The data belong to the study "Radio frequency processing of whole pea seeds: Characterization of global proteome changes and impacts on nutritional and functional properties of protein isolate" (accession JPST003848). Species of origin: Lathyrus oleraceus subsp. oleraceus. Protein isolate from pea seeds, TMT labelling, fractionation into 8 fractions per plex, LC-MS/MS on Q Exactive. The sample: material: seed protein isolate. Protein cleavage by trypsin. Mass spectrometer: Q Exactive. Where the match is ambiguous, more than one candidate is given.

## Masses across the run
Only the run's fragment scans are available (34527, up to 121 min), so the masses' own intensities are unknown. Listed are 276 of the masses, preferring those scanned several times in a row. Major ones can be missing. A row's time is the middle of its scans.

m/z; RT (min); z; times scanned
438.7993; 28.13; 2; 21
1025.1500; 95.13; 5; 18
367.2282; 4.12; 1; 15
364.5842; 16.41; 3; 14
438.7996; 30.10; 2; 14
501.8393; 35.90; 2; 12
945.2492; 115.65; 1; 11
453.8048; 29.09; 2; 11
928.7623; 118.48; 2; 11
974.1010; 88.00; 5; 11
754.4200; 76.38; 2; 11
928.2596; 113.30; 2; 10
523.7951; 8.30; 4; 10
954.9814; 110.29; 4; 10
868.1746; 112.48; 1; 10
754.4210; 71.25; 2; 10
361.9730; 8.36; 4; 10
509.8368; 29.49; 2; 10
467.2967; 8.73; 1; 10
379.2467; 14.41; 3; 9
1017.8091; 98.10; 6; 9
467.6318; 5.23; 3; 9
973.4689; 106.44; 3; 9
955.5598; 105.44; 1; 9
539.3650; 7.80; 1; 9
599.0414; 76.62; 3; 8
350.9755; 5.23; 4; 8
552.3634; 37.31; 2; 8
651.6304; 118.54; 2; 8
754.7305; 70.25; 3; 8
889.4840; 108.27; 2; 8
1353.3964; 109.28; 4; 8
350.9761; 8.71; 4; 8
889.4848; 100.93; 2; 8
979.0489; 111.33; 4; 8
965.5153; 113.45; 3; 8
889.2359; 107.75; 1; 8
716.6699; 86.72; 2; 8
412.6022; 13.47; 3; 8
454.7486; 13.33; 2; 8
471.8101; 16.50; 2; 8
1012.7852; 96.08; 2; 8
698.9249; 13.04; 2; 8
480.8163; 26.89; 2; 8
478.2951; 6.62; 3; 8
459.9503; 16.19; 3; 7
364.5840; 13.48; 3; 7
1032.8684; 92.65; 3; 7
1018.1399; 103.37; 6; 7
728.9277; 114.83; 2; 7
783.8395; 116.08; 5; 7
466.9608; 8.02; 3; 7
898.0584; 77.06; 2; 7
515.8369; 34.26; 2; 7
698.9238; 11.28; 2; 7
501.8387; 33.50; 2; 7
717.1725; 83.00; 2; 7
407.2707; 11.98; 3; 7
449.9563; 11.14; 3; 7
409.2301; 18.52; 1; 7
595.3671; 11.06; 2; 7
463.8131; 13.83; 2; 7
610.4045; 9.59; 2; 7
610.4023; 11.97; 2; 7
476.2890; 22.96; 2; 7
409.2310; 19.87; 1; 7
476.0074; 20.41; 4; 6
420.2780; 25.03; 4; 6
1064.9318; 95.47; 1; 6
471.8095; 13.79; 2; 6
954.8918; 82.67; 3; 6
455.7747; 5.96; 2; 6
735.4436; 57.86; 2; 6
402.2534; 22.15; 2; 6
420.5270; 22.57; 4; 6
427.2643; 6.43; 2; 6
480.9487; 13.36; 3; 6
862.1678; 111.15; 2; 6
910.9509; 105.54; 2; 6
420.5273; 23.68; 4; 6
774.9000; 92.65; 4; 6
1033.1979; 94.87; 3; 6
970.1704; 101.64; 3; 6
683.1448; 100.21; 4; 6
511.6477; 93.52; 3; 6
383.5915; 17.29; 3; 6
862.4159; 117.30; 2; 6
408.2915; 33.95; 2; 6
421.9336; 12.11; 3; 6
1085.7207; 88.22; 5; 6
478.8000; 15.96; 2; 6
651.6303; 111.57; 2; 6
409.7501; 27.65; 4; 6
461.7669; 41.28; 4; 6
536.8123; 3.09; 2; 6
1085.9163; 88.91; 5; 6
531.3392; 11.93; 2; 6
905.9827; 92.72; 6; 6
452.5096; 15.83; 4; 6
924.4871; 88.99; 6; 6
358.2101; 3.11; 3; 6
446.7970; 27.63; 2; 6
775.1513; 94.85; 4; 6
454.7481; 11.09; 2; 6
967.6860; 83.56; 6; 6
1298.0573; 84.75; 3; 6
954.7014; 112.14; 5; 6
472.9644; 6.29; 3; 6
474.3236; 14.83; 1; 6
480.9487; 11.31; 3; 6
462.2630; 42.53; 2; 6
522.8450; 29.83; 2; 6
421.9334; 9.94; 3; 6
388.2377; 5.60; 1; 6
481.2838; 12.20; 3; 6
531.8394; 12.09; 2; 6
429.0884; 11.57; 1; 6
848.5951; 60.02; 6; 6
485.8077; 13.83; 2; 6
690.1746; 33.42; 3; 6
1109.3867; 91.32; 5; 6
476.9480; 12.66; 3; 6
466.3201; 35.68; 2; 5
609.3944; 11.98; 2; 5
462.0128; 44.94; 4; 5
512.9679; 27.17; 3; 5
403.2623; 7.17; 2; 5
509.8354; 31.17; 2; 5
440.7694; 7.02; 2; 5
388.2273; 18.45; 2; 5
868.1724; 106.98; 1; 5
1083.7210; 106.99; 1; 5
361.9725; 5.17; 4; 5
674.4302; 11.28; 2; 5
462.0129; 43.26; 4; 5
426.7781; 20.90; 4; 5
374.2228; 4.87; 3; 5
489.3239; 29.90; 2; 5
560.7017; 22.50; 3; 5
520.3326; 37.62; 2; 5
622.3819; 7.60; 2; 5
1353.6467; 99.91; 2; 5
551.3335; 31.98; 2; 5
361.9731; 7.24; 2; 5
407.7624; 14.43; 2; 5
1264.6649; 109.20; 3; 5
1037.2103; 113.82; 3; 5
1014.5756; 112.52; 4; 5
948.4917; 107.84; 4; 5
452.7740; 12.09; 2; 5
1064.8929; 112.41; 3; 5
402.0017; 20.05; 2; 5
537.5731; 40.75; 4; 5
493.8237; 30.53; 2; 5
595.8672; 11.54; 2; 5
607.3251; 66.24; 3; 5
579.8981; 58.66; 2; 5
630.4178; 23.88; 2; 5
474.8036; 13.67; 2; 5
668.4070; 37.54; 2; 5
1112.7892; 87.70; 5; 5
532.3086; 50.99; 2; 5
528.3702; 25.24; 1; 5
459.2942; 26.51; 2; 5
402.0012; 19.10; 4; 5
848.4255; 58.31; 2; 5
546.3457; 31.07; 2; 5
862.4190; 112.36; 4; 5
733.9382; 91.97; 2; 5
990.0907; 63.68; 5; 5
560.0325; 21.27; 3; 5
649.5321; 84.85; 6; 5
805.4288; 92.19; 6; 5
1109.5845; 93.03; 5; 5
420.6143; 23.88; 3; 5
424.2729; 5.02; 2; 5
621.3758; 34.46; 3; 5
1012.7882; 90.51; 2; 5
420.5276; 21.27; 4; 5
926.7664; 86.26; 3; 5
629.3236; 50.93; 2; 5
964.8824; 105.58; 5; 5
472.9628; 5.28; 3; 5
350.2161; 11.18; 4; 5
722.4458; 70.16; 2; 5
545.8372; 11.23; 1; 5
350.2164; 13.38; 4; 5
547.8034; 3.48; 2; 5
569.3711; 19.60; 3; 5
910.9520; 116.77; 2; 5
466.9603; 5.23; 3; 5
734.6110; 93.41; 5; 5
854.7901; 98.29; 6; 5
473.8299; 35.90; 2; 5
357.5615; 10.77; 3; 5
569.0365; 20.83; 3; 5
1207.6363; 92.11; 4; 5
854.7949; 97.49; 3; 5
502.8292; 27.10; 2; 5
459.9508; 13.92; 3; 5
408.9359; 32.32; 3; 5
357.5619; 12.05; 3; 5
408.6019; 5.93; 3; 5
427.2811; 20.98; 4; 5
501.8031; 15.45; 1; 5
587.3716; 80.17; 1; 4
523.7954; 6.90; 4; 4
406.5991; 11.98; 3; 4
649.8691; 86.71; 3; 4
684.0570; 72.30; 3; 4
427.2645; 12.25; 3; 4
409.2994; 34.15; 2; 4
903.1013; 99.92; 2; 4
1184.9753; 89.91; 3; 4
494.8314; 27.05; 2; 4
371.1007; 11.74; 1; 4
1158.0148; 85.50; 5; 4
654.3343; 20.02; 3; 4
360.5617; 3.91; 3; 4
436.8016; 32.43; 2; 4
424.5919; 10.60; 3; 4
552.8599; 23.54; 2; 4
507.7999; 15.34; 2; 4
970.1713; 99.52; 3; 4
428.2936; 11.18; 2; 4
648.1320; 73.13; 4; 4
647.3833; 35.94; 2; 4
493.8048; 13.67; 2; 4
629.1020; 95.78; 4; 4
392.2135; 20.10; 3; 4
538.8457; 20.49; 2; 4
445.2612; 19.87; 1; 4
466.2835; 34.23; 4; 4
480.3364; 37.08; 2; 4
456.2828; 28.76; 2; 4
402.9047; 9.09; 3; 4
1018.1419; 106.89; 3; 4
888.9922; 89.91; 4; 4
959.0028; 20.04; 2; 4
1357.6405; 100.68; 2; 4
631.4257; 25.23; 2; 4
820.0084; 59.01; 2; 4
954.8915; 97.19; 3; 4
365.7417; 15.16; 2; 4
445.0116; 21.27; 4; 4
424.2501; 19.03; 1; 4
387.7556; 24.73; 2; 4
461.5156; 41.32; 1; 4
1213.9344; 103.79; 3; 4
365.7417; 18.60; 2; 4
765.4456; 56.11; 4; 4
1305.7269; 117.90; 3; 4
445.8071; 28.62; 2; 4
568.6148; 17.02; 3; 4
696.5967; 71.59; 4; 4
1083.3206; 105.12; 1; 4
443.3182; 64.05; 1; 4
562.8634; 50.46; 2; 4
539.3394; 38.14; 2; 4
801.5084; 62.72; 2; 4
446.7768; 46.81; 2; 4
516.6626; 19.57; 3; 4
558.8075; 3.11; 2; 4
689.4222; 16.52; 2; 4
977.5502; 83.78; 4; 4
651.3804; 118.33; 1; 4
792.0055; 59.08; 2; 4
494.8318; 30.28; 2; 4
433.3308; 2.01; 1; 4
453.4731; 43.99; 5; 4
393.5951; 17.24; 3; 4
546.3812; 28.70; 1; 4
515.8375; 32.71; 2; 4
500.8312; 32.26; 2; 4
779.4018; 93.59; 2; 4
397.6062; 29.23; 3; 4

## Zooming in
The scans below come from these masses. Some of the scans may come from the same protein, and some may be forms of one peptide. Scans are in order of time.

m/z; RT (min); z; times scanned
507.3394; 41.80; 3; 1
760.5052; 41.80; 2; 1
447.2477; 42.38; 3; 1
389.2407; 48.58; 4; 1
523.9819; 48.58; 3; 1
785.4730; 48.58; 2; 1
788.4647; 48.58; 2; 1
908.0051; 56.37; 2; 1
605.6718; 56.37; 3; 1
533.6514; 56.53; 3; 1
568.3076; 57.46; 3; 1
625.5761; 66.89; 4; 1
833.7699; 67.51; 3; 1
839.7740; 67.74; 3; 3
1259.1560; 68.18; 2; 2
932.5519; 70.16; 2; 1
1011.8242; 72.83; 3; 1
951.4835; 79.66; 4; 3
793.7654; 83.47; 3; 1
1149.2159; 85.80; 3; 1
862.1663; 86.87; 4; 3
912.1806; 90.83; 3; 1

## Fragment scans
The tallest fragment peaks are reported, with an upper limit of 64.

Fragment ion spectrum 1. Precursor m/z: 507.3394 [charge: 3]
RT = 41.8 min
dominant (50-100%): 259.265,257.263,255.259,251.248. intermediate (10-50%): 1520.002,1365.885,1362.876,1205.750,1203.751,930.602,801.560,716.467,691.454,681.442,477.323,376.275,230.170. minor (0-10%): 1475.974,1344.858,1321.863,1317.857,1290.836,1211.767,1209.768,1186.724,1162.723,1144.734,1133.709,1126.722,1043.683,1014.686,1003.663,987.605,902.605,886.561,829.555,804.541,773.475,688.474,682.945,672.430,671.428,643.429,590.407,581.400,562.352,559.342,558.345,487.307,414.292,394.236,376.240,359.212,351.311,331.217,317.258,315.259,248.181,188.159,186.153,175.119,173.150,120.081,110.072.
Peptide matches:
  [+229.1629]-EK[+229.1629]LTLTK[+229.1629] [99%]
Ion assignments: 376.275 is y1; 477.323 is y2; 590.407 is y3; 691.454 is y4; 804.541 is y5; 581.400 is y6^2+; 359.212 is b1; 716.467 is b2; 829.555 is b3; 930.602 is b4; 1043.683 is b5; 1144.734 is b6; 1126.722 is b6-18; 331.217 is a1; 688.474 is a2; 801.560 is a3; 902.605 is a4; 1520.002 is prec; 230.170 is intact tag

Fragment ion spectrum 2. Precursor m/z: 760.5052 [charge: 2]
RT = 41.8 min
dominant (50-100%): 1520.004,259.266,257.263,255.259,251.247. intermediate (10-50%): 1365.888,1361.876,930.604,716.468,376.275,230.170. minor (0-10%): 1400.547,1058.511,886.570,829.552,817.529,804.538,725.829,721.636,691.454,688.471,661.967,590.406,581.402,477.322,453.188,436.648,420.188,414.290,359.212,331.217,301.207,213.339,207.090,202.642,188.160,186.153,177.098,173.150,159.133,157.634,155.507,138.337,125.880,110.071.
The same neutral mass as scan 1, at another charge and at about the same time. Shared peaks include that scan's b3, b4, y1, y2, y3, y4, y5 and y6^2+.
Peptide matches:
  [+229.1629]-EK[+229.1629]LTLTK[+229.1629] [99%]
Ion assignments: 376.275 is y1; 477.322 is y2; 590.406 is y3; 691.454 is y4; 804.538 is y5; 581.402 is y6^2+; 359.212 is b1; 716.468 is b2; 829.552 is b3; 930.604 is b4; 331.217 is a1; 688.471 is a2; 1520.004 is prec; 230.170 is intact tag

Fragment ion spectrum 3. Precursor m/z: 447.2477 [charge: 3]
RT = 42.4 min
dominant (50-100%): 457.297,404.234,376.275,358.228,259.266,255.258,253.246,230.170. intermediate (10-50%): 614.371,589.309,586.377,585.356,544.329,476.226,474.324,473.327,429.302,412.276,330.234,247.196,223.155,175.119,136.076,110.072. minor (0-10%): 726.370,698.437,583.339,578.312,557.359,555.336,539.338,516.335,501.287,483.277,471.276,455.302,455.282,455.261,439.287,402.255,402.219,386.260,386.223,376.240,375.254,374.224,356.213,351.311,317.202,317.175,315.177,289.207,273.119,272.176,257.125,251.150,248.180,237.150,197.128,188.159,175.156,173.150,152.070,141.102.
Peptide matches:
  [+229.1629]-SSPIHIWDR [99%]
Ion assignments: 175.119 is y1; 476.226 is y3; 589.309 is y4; 726.370 is y5; 317.202 is b1; 404.234 is b2; 501.287 is b3; 614.371 is b4; 273.119 is y2-17; 386.223 is b2-18; 483.277 is b3-18; 289.207 is a1; 376.240 is a2; 586.377 is a4; 110.072 is immonium H; 230.170 is intact tag

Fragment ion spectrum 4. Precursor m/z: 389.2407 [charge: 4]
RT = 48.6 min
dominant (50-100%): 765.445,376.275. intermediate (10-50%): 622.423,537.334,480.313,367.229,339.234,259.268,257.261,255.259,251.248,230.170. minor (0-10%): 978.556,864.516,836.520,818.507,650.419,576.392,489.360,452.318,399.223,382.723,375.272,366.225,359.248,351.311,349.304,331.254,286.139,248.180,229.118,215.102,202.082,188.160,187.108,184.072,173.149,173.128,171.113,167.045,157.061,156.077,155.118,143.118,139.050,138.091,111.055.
Peptide matches:
  [+229.1629]-HIGIDVNSIK[+229.1629] [99%]
Ion assignments: 376.275 is y1; 489.360 is y2; 576.392 is y3; 367.229 is b1; 480.313 is b2; 537.334 is b3; 650.419 is b4; 765.445 is b5; 864.516 is b6; 978.556 is b7; 359.248 is y1-17; 339.234 is a1; 452.318 is a2; 622.423 is a4; 836.520 is a6; 143.118 is int IG-28; 171.113 is int IG; 184.072 is int NS-18; 187.108 is int DV-28; 202.082 is int NS; 215.102 is int DV; 229.118 is int ID; 286.139 is int GID; 399.223 is int IGID; 230.170 is intact tag

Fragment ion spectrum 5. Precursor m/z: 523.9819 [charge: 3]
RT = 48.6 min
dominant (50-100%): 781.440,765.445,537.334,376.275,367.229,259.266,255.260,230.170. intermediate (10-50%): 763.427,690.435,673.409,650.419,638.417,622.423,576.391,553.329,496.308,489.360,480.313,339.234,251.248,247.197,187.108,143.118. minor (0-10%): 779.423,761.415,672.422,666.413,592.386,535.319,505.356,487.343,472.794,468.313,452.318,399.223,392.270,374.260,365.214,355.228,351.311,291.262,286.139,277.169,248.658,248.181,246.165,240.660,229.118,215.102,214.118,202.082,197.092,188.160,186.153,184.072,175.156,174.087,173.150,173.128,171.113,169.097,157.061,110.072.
Peptide matches:
  [+229.1629]-H[+15.9949]IGIDVNSIK[+229.1629] [25%]
  something unlisted [75%]
Ion assignments: 376.275 is y1; 489.360 is y2; 576.391 is y3; 690.435 is y4; 496.308 is b2; 248.658 is b2^2+; 553.329 is b3; 277.169 is b3^2+; 666.413 is b4; 781.440 is b5; 672.422 is y4-18; 673.409 is y4-17; 535.319 is b3-18; 763.427 is b5-18; 355.228 is a1; 468.313 is a2; 638.417 is a4; 286.139 is int GID; 399.223 is int IGID; 110.072 is immonium H; 230.170 is intact tag

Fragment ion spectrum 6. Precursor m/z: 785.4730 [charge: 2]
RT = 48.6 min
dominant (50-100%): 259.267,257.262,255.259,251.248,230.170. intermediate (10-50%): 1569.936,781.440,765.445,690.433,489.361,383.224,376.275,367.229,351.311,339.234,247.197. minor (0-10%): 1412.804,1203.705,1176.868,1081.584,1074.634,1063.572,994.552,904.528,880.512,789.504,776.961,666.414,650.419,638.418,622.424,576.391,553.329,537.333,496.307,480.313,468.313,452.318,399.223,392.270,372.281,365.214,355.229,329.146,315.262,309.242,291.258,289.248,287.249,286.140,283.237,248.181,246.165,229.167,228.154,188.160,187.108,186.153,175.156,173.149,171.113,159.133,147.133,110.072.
Relative to scan 4, the neutral mass is about 16.00 Da heavier. Shared peaks include that scan's y1, y2 and y3. Moved by the same mass: that scan's b1 to 383.224, b2 to 496.307, b3 to 553.329, b4 to 666.414, b5 to 781.440.
Peptide matches:
  [+229.1629]-H[+15.9949]IGIDVNSIK[+229.1629] [70%]
  something unlisted [30%]
Ion assignments: 376.275 is y1; 489.361 is y2; 576.391 is y3; 690.433 is y4; 789.504 is y5; 904.528 is y6; 1074.634 is y8; 383.224 is b1; 496.307 is b2; 553.329 is b3; 666.414 is b4; 781.440 is b5; 880.512 is b6; 994.552 is b7; 1081.584 is b8; 1063.572 is b8-18; 355.229 is a1; 468.313 is a2; 638.418 is a4; 776.961 is prec-17^2+; 1569.936 is prec; 286.140 is int GID; 329.146 is int DVN; 399.223 is int IGID; 110.072 is immonium H; 230.170 is intact tag

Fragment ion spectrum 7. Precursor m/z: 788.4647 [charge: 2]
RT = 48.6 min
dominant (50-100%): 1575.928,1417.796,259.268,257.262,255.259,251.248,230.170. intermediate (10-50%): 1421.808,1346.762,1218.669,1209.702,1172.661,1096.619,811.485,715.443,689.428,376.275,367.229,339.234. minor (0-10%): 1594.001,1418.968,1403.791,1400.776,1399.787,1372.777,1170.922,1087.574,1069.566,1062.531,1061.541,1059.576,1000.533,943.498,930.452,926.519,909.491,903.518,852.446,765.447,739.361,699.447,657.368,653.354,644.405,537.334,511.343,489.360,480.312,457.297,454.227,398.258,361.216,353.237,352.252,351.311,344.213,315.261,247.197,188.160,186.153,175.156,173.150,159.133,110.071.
Peptide matches: unknown

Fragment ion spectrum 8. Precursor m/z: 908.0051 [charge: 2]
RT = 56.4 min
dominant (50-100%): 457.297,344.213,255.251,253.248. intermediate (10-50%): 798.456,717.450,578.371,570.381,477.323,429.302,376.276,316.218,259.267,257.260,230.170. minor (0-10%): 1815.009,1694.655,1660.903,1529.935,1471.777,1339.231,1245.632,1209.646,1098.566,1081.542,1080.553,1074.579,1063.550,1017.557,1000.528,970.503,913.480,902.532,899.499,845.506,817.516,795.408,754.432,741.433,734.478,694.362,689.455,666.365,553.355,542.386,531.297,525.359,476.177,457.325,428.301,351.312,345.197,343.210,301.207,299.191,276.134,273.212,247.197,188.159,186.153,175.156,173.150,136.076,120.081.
Peptide matches:
  [+229.1629]-NLIFQGDGYTTK[+229.1629] [99%]
Ion assignments: 376.276 is y1; 477.323 is y2; 578.371 is y3; 741.433 is y4; 798.456 is y5; 913.480 is y6; 970.503 is y7; 1098.566 is y8; 1245.632 is y9; 344.213 is b1; 457.297 is b2; 570.381 is b3; 717.450 is b4; 845.506 is b5; 902.532 is b6; 1017.557 is b7; 1074.579 is b8; 1080.553 is y8-18; 1081.542 is y8-17; 553.355 is b3-17; 1000.528 is b7-17; 316.218 is a1; 429.302 is a2; 542.386 is a3; 689.455 is a4; 817.516 is a5; 899.499 is prec-17^2+; 1815.009 is prec; 276.134 is int FQ; 120.081 is immonium F; 136.076 is immonium Y; 230.170 is intact tag

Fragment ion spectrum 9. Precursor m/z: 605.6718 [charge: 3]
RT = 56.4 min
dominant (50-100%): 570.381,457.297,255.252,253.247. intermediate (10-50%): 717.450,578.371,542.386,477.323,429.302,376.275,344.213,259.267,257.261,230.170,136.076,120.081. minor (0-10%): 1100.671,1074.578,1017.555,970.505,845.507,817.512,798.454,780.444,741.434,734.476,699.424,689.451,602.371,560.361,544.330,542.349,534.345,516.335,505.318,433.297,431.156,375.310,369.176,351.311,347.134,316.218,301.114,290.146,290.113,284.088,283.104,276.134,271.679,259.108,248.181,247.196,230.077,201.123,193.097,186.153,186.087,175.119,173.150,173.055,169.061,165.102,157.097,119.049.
Same neutral mass as scan 8, in a different charge state and at about the same time. Shared peaks include scan 8's b7, b8, y1, y2, y3, y4, y5 and y7.
Peptide matches:
  [+229.1629]-NLIFQGDGYTTK[+229.1629] [99%]
Ion assignments: 376.275 is y1; 477.323 is y2; 578.371 is y3; 741.434 is y4; 798.454 is y5; 970.505 is y7; 344.213 is b1; 457.297 is b2; 570.381 is b3; 717.450 is b4; 845.507 is b5; 1017.555 is b7; 1074.578 is b8; 560.361 is y3-18; 780.444 is y5-18; 316.218 is a1; 429.302 is a2; 542.386 is a3; 689.451 is a4; 817.512 is a5; 173.055 is int GD; 186.087 is int QG; 230.077 is int GDG; 276.134 is int FQ; 301.114 is int QGD; 120.081 is immonium F; 136.076 is immonium Y; 230.170 is intact tag

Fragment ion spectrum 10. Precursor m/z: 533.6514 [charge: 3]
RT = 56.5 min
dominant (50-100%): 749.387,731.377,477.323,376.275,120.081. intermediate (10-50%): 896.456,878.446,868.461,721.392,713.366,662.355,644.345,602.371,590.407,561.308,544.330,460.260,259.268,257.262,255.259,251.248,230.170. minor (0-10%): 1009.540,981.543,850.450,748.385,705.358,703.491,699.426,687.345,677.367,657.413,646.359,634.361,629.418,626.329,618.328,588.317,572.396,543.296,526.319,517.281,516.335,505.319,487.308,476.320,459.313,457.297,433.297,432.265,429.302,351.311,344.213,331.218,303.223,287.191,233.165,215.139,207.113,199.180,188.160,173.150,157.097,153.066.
Peptide matches:
  [+229.1629]-TETTSFLITK[+229.1629] [99%]
Ion assignments: 376.275 is y1; 477.323 is y2; 590.407 is y3; 703.491 is y4; 331.218 is b1; 460.260 is b2; 561.308 is b3; 662.355 is b4; 749.387 is b5; 896.456 is b6; 1009.540 is b7; 459.313 is y2-18; 572.396 is y3-18; 287.191 is y3-17^2+; 543.296 is b3-18; 644.345 is b4-18; 731.377 is b5-18; 878.446 is b6-18; 303.223 is a1; 432.265 is a2; 634.361 is a4; 721.392 is a5; 868.461 is a6; 981.543 is a7; 215.139 is int IT; 120.081 is immonium F; 230.170 is intact tag

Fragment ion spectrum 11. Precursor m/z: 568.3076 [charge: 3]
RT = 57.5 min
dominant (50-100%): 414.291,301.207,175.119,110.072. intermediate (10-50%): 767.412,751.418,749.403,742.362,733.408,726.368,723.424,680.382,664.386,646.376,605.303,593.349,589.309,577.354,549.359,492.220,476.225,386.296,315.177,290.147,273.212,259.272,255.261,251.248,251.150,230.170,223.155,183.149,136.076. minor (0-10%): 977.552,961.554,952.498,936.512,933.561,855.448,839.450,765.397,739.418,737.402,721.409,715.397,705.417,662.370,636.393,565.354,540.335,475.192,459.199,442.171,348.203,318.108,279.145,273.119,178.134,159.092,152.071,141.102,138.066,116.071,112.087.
Peptide matches:
  [+229.1629]-ALYSSPIHIW[+15.9949]DR [40%]
  [+229.1629]-ALYSSPIH[+15.9949]IWDR [30%]
  [+229.1629]-ALYSSP[+15.9949]IHIWDR [5%]
  something unlisted [25%]
The doubt is over which residue is modified.
Ion assignments, taking the likeliest candidate: 175.119 is y1; 290.147 is y2; 492.220 is y3; 605.303 is y4; 742.362 is y5; 855.448 is y6; 952.498 is y7; 301.207 is b1; 414.291 is b2; 577.354 is b3; 664.386 is b4; 751.418 is b5; 961.554 is b7; 273.119 is y2-17; 475.192 is y3-17; 646.376 is b4-18; 733.408 is b5-18; 273.212 is a1; 386.296 is a2; 549.359 is a3; 636.393 is a4; 723.424 is a5; 933.561 is a7; 223.155 is int IH-28; 251.150 is int IH; 318.108 is int W[+15.9949]D; 348.203 is int PIH; 110.072 is immonium H; 112.087 is immonium R-17; 136.076 is immonium Y; 159.092 is immonium W; 230.170 is intact tag

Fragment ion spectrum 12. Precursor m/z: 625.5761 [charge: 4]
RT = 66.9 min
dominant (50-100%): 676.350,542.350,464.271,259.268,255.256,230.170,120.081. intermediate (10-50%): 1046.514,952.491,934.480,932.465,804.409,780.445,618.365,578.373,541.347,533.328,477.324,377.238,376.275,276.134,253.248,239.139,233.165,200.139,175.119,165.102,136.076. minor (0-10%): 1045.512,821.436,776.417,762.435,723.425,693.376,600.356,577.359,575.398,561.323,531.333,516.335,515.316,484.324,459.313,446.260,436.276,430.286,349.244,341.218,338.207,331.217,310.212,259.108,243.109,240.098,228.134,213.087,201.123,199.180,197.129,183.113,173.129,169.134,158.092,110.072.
Peptide matches:
  [+229.1629]-FSPDQQNLIFQGDGYT[-18.0106]TK[+229.1629] [60%]
  [+229.1629]-FSPDQQNLIFQGD[-18.0106]GYTTK[+229.1629] [5%]
  [+229.1629]-FSPDQQNLIFQGDGYTT[-18.0106]K[+229.1629] [5%]
  something unlisted [30%]
The doubt is over which residue is modified.
Ion assignments, taking the likeliest candidate: 376.275 is y1; 477.324 is y2; 723.425 is y4; 780.445 is y5; 952.491 is y7; 377.238 is b1; 464.271 is b2; 561.323 is b3; 676.350 is b4; 804.409 is b5; 932.465 is b6; 1046.514 is b7; 459.313 is y2-18; 542.350 is y3-18; 762.435 is y5-18; 934.480 is y7-18; 446.260 is b2-18; 349.244 is a1; 436.276 is a2; 533.328 is a3; 776.417 is a5; 200.139 is int NL-28; 213.087 is int PD; 228.134 is int NL; 243.109 is int QN; 276.134 is int FQ; 341.218 is int NLI; 120.081 is immonium F; 136.076 is immonium Y; 230.170 is intact tag

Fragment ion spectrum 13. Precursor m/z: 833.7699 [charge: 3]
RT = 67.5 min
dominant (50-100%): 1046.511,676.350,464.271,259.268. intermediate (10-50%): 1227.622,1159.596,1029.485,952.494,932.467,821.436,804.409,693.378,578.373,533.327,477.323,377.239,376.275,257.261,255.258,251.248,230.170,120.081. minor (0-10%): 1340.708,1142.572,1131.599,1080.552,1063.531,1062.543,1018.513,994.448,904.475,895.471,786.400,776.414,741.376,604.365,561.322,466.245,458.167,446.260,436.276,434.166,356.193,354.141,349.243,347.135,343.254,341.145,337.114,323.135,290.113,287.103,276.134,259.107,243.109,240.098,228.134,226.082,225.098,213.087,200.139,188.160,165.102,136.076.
Against scan 8, the neutral mass is about 684.29 Da heavier. Shared peaks include scan 8's y1, y2 and y3.
Peptide matches:
  [+229.1629]-FSPDQQNLIFQGD[-18.0106]GYTTK[+229.1629] [85%]
  something unlisted [15%]
Ion assignments: 376.275 is y1; 477.323 is y2; 578.373 is y3; 895.471 is y6; 952.494 is y7; 1080.552 is y8; 1227.622 is y9; 1340.708 is y10; 1018.513 is y16^2+; 377.239 is b1; 464.271 is b2; 561.322 is b3; 676.350 is b4; 804.409 is b5; 932.467 is b6; 1046.511 is b7; 1159.596 is b8; 1062.543 is y8-18; 1063.531 is y8-17; 446.260 is b2-18; 786.400 is b5-18; 1029.485 is b7-17; 1142.572 is b8-17; 349.243 is a1; 436.276 is a2; 533.327 is a3; 776.414 is a5; 904.475 is a6; 1131.599 is a8; 200.139 is int NL-28; 213.087 is int PD; 228.134 is int NL; 243.109 is int QN; 276.134 is int FQ; 341.145 is int PDQ; 356.193 is int QNL; 120.081 is immonium F; 136.076 is immonium Y; 230.170 is intact tag

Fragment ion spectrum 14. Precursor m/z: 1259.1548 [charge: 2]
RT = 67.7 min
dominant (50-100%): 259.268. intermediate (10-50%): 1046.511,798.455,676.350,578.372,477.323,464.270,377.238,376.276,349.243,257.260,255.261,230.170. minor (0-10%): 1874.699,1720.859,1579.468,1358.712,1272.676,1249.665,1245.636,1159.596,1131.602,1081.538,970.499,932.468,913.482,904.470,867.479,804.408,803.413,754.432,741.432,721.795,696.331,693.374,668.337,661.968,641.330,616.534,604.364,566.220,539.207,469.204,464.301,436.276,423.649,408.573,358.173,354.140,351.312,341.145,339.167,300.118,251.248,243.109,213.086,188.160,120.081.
Against scan 13, this peptide measures about 18.01 Da heavier. Recurring here: that scan's b4, b5, b6, b7, b8, y1, y2 and y3. Shifted by that mass: scan 13's y6 to 913.482, y7 to 970.499, y9 to 1245.636, y10 to 1358.712.
Peptide matches:
  [+229.1629]-FSPDQQNLIFQGDGYTTK[+229.1629] [99%]
Ion assignments: 376.276 is y1; 477.323 is y2; 578.372 is y3; 741.432 is y4; 798.455 is y5; 913.482 is y6; 970.499 is y7; 1245.636 is y9; 1358.712 is y10; 377.238 is b1; 464.270 is b2; 676.350 is b4; 804.408 is b5; 932.468 is b6; 1046.511 is b7; 1159.596 is b8; 1272.676 is b9; 1081.538 is y8-17; 349.243 is a1; 436.276 is a2; 904.470 is a6; 1131.602 is a8; 213.086 is int PD; 243.109 is int QN; 300.118 is int SPD; 341.145 is int PDQ; 469.204 is int PDQQ; 696.331 is int PDQQNL; 120.081 is immonium F; 230.170 is intact tag

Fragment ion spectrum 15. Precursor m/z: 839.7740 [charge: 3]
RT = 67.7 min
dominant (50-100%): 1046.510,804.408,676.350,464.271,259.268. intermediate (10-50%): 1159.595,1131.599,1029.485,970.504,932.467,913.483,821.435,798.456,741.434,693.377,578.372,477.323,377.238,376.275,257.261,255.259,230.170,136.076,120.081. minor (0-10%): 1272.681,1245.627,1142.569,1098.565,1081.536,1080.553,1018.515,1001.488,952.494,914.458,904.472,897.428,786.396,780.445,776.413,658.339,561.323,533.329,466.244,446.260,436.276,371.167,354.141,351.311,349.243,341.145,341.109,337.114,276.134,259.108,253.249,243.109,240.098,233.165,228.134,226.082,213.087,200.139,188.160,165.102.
The same neutral mass as scan 14, in a different charge state and at about the same time. Recurring here: scan 14's y1, y2, y3, y4, y5, y6, y7 and y9.
Peptide matches:
  [+229.1629]-FSPDQQNLIFQGDGYTTK[+229.1629] [99%]
Ion assignments: 376.275 is y1; 477.323 is y2; 578.372 is y3; 741.434 is y4; 798.456 is y5; 913.483 is y6; 970.504 is y7; 1098.565 is y8; 1245.627 is y9; 377.238 is b1; 464.271 is b2; 561.323 is b3; 676.350 is b4; 804.408 is b5; 932.467 is b6; 1046.510 is b7; 1159.595 is b8; 1272.681 is b9; 780.445 is y5-18; 952.494 is y7-18; 1080.553 is y8-18; 1081.536 is y8-17; 1018.515 is y16-18^2+; 446.260 is b2-18; 658.339 is b4-18; 786.396 is b5-18; 914.458 is b6-18; 1029.485 is b7-17; 1142.569 is b8-17; 349.243 is a1; 436.276 is a2; 533.329 is a3; 776.413 is a5; 904.472 is a6; 1131.599 is a8; 200.139 is int NL-28; 213.087 is int PD; 228.134 is int NL; 243.109 is int QN; 276.134 is int FQ; 341.145 is int PDQ; 371.167 is int QQN; 120.081 is immonium F; 136.076 is immonium Y; 230.170 is intact tag

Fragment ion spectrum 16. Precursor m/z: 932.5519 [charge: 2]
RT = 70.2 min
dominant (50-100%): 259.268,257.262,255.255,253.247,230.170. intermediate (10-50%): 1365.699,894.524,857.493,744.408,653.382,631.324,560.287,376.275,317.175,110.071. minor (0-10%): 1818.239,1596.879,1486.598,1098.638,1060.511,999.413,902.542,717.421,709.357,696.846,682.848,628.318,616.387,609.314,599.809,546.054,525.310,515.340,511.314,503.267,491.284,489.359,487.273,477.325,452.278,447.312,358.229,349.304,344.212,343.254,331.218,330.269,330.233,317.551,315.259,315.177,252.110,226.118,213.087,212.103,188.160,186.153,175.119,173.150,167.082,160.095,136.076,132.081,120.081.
Peptide matches:
  [+229.1629]-QSDAILLGAIGGYK[+229.1629] [99%]
Ion assignments: 376.275 is y1; 653.382 is y4; 894.524 is y7; 358.229 is b1; 560.287 is b3; 631.324 is b4; 744.408 is b5; 857.493 is b6; 1098.638 is b9; 330.233 is a1; 136.076 is immonium Y; 230.170 is intact tag

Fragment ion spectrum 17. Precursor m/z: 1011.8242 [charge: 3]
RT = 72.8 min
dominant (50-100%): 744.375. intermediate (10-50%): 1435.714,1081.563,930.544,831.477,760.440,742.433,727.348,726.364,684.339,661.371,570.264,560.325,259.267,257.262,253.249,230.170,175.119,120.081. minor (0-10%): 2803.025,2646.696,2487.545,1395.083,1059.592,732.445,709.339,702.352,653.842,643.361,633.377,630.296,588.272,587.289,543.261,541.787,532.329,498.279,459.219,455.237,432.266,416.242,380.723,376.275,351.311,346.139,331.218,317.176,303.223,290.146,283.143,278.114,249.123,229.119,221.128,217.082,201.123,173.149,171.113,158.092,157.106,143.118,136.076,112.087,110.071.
Peptide matches:
  [+229.1629]-TTQTVAVEFDTFYNAAWDPSNRDR [90%]
Ion assignments: 175.119 is y1; 290.146 is y2; 744.375 is y6; 331.218 is b1; 432.266 is b2; 560.325 is b3; 661.371 is b4; 760.440 is b5; 831.477 is b6; 930.544 is b7; 1059.592 is b8; 158.092 is y1-17; 543.261 is y4-17; 630.296 is y5-17; 726.364 is y6-18; 727.348 is y6-17; 643.361 is b4-18; 742.433 is b5-18; 303.223 is a1; 532.329 is a3; 633.377 is a4; 732.445 is a5; 143.118 is int VA-28; 171.113 is int VA; 201.123 is int TV; 217.082 is int DT; 221.128 is int TF-28; 229.119 is int VE; 249.123 is int TF; 278.114 is int YN; 455.237 is int PSNR; 570.264 is int PSNRD; 112.087 is immonium R-17; 120.081 is immonium F; 136.076 is immonium Y; 230.170 is intact tag

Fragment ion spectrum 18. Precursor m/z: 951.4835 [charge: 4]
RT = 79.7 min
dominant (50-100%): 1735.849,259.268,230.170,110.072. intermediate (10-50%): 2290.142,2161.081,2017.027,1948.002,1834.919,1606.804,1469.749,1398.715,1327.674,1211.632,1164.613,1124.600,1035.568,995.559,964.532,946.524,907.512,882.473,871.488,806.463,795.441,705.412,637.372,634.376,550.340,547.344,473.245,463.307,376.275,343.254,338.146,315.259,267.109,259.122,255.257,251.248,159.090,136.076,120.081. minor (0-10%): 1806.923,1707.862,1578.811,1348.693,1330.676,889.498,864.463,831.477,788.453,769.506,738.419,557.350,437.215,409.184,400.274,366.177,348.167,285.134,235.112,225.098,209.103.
Peptide matches:
  [+229.1629]-IGFSATTGAEYAAHEVLSWSFHSELSGTSSSK[+229.1629] [99%]
Ion assignments: 376.275 is y1; 463.307 is y2; 550.340 is y3; 637.372 is y4; 738.419 is y5; 795.441 is y6; 882.473 is y7; 995.559 is y8; 1124.600 is y9; 1211.632 is y10; 1348.693 is y11; 343.254 is b1; 400.274 is b2; 547.344 is b3; 634.376 is b4; 705.412 is b5; 806.463 is b6; 907.512 is b7; 964.532 is b8; 1035.568 is b9; 1164.613 is b10; 1327.674 is b11; 1398.715 is b12; 1469.749 is b13; 1606.804 is b14; 1735.849 is b15; 1834.919 is b16; 1948.002 is b17; 864.463 is y7-18; 1330.676 is y11-18; 788.453 is b6-18; 889.498 is b7-18; 946.524 is b8-18; 2017.027 is b18-18; 2290.142 is b20-18; 315.259 is a1; 1578.811 is a14; 1707.862 is a15; 1806.923 is a16; 209.103 is int AH; 225.098 is int HS; 267.109 is int HE; 285.134 is int FH; 338.146 is int AHE; 348.167 is int HEV-18; 366.177 is int HEV; 409.184 is int AAHE; 437.215 is int AHEV; 110.072 is immonium H; 120.081 is immonium F; 136.076 is immonium Y; 159.090 is immonium W; 230.170 is intact tag

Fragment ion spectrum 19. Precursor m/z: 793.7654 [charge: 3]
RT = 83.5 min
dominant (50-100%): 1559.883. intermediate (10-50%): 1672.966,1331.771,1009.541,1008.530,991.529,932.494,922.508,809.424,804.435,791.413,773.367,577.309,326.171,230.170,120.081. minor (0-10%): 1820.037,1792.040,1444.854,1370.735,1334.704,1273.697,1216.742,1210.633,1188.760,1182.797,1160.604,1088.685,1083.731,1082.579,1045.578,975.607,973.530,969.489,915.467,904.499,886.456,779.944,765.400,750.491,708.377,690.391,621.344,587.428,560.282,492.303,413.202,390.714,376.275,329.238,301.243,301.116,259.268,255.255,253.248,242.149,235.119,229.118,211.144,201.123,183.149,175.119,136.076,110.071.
Peptide matches:
  [+229.1629]-VYESTLSPLDLQNLPGFTR [99%]
Ion assignments: 175.119 is y1; 577.309 is y5; 690.391 is y6; 804.435 is y7; 932.494 is y8; 1045.578 is y9; 1160.604 is y10; 1273.697 is y11; 1370.735 is y12; 329.238 is b1; 492.303 is b2; 621.344 is b3; 708.377 is b4; 809.424 is b5; 922.508 is b6; 1009.541 is b7; 1334.704 is b10; 560.282 is y5-17; 915.467 is y8-17; 791.413 is b5-18; 904.499 is b6-18; 991.529 is b7-18; 301.243 is a1; 326.171 is int PLD; 413.202 is int SPLD; 120.081 is immonium F; 136.076 is immonium Y; 230.170 is intact tag

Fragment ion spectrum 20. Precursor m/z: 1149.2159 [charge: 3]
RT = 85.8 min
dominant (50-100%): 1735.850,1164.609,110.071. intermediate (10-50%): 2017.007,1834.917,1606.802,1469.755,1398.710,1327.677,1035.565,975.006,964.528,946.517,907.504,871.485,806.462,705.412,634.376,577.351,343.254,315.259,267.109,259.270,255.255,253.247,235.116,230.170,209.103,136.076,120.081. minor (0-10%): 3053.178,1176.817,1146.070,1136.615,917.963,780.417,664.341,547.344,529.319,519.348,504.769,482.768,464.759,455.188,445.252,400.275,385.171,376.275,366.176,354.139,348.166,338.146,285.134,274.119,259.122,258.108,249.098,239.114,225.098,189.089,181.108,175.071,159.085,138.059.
Compared with scan 18, the neutral mass is about 357.28 Da lighter. Recurring here: that scan's b9, b10, b11, b12, b13, b14, b15 and b16.
Peptide matches:
  [+229.1629]-IGFSATTGAEYAAHEVLSWSFHSELSGTSSS [99%]
Ion assignments: 343.254 is b1; 400.275 is b2; 547.344 is b3; 634.376 is b4; 705.412 is b5; 806.462 is b6; 907.504 is b7; 964.528 is b8; 1035.565 is b9; 1164.609 is b10; 1327.677 is b11; 1398.710 is b12; 1469.755 is b13; 1606.802 is b14; 1735.850 is b15; 1834.917 is b16; 917.963 is b16^2+; 175.071 is y2-18; 946.517 is b8-18; 2017.007 is b18-18; 315.259 is a1; 519.348 is a3; 1136.615 is a10; 181.108 is int AH-28; 209.103 is int AH; 225.098 is int HS; 239.114 is int HE-28; 249.098 is int HE-18; 258.108 is int GAE; 267.109 is int HE; 274.119 is int SW; 285.134 is int FH; 338.146 is int AHE; 348.166 is int HEV-18; 354.139 is int HSE; 366.176 is int HEV; 110.071 is immonium H; 120.081 is immonium F; 136.076 is immonium Y; 230.170 is intact tag

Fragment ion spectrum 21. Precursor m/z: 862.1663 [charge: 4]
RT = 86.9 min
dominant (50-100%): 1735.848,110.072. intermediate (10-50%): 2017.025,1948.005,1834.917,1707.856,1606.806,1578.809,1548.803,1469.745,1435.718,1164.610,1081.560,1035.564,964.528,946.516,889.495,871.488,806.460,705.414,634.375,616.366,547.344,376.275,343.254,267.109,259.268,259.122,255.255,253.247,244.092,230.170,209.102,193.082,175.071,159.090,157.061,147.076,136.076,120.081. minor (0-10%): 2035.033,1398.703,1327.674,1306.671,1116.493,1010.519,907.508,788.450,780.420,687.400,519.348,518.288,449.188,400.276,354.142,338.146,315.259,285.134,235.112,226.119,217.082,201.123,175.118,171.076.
Same neutral mass as scan 20, in a different charge state. The peaks in common include that scan's b9, b10, b11, b12, b13, b14, b15 and b16.
Peptide matches:
  [+229.1629]-IGFSATTGAEYAAHEVLSWSFHSELSGTSSS [99%]
Ion assignments: 193.082 is y2; 343.254 is b1; 400.276 is b2; 547.344 is b3; 634.375 is b4; 705.414 is b5; 806.460 is b6; 907.508 is b7; 964.528 is b8; 1035.564 is b9; 1164.610 is b10; 1327.674 is b11; 1398.703 is b12; 1469.745 is b13; 1606.806 is b14; 1735.848 is b15; 1834.917 is b16; 1948.005 is b17; 2035.033 is b18; 175.071 is y2-18; 616.366 is b4-18; 687.400 is b5-18; 788.450 is b6-18; 889.495 is b7-18; 946.516 is b8-18; 2017.025 is b18-18; 315.259 is a1; 519.348 is a3; 1578.809 is a14; 1707.856 is a15; 201.123 is int LS; 209.102 is int AH; 217.082 is int SE; 267.109 is int HE; 285.134 is int FH; 338.146 is int AHE; 354.142 is int HSE; 110.072 is immonium H; 120.081 is immonium F; 136.076 is immonium Y; 159.090 is immonium W; 230.170 is intact tag

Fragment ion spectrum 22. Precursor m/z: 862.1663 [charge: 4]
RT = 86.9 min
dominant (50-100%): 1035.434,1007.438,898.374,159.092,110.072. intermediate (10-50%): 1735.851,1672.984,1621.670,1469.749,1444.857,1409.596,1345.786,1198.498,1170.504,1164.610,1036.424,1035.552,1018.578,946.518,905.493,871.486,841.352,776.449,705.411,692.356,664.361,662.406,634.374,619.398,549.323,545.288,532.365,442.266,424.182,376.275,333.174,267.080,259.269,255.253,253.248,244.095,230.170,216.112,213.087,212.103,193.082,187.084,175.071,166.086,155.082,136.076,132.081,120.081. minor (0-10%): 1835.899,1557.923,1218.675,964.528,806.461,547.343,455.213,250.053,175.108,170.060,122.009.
Same precursor as scan 21 and at about the same time. Shared peaks include scan 21's b5, b6, b8, b9, b10, b13, b15 and y2.
Peptide matches:
  [+229.1629]-IGFSATTGAEYAAHEVLSWSFHSELSGTSSS [90%]
Ion assignments: 193.082 is y2; 547.343 is b3; 634.374 is b4; 705.411 is b5; 806.461 is b6; 964.528 is b8; 1035.552 is b9; 1164.610 is b10; 1469.749 is b13; 1735.851 is b15; 175.071 is y2-18; 946.518 is b8-18; 110.072 is immonium H; 120.081 is immonium F; 136.076 is immonium Y; 159.092 is immonium W; 230.170 is intact tag

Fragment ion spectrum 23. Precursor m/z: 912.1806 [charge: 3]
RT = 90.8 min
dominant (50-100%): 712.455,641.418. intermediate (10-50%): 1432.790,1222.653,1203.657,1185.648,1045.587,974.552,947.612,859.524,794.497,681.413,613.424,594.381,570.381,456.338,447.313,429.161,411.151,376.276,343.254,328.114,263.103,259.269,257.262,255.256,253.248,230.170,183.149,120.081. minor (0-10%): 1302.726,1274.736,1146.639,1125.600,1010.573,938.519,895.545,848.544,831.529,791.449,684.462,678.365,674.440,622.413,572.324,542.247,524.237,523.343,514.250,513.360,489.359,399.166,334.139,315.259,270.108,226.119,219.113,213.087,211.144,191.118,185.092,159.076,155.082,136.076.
Peptide matches:
  [+229.1629]-LLGGAAFDATGVPLPDDTLSFAK[+229.1629] [90%]
Ion assignments: 376.276 is y1; 447.313 is y2; 594.381 is y3; 681.413 is y4; 794.497 is y5; 895.545 is y6; 1010.573 is y7; 1125.600 is y8; 1222.653 is y9; 1432.790 is y11; 343.254 is b1; 456.338 is b2; 513.360 is b3; 570.381 is b4; 641.418 is b5; 712.455 is b6; 859.524 is b7; 974.552 is b8; 1045.587 is b9; 1146.639 is b10; 1203.657 is b11; 1302.726 is b12; 1185.648 is b11-18; 315.259 is a1; 613.424 is a5; 684.462 is a6; 831.529 is a7; 1274.736 is a12; 159.076 is int TG; 183.149 is int PL-28; 185.092 is int PD-28; 191.118 is int AF-28; 211.144 is int PL; 213.087 is int PD; 219.113 is int AF; 263.103 is int FD; 328.114 is int PDD; 334.139 is int AFD; 429.161 is int PDDT; 542.247 is int PDDTL; 120.081 is immonium F; 230.170 is intact tag

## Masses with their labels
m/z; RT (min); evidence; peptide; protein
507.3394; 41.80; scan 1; [+229.1629]-EK[+229.1629]LTLTK[+229.1629]; LECA
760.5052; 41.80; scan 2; [+229.1629]-EK[+229.1629]LTLTK[+229.1629]; LECA
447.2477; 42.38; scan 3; [+229.1629]-SSPIHIWDR; LECA
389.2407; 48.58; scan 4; [+229.1629]-HIGIDVNSIK[+229.1629]; LECA
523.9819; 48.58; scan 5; [+229.1629]-H[+15.9949]IGIDVNSIK[+229.1629] (only a guess); LECA, if the peptide is right
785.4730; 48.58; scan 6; [+229.1629]-H[+15.9949]IGIDVNSIK[+229.1629] (uncertain); LECA, if the peptide is right
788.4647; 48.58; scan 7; no label; -
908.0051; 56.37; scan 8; [+229.1629]-NLIFQGDGYTTK[+229.1629]; LECA
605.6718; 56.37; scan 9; [+229.1629]-NLIFQGDGYTTK[+229.1629]; LECA
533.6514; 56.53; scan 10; [+229.1629]-TETTSFLITK[+229.1629]; LECA
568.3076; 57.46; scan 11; [+229.1629]-ALYSSPIHIW[+15.9949]DR (only a guess); LECA, if the peptide is right
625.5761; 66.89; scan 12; [+229.1629]-FSPDQQNLIFQGDGYT[-18.0106]TK[+229.1629] (uncertain); LECA, if the peptide is right
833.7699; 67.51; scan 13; [+229.1629]-FSPDQQNLIFQGD[-18.0106]GYTTK[+229.1629]; LECA
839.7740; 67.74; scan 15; [+229.1629]-FSPDQQNLIFQGDGYTTK[+229.1629]; LECA
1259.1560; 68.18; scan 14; [+229.1629]-FSPDQQNLIFQGDGYTTK[+229.1629]; LECA
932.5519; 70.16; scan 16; [+229.1629]-QSDAILLGAIGGYK[+229.1629]; 3-isopropylmalate dehydrogenase (A0A9D5AM99)
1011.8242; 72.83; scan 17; [+229.1629]-TTQTVAVEFDTFYNAAWDPSNRDR; LECA
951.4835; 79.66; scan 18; [+229.1629]-IGFSATTGAEYAAHEVLSWSFHSELSGTSSSK[+229.1629]; LECA
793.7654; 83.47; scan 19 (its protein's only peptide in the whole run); [+229.1629]-VYESTLSPLDLQNLPGFTR; Cupin type-2 domain-containing protein (A0A9D4XF53) (rests on one peptide)
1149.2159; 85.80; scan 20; [+229.1629]-IGFSATTGAEYAAHEVLSWSFHSELSGTSSS; LECA
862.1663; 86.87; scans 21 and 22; [+229.1629]-IGFSATTGAEYAAHEVLSWSFHSELSGTSSS; LECA
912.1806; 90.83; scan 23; [+229.1629]-LLGGAAFDATGVPLPDDTLSFAK[+229.1629]; 3-isopropylmalate dehydrogenase (A0A9D5AM99)

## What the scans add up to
- Scans 1, 2, 3, 4, 8, 9, 10, 13, 14, 15, 17, 18, 20, 21 and 22: 9 peptides of Lectin (LECA, P02867). These scans cover residues 31-65, 77-85, 142-175 and 239-270 of its 275 residues. Scans 5, 6, 11 and 12 may belong here too.
- Scans 16 and 23: 2 peptides of 3-isopropylmalate dehydrogenase (KIW84_058357, A0A9D5AM99). These scans cover residues 83-119 of its 408 residues.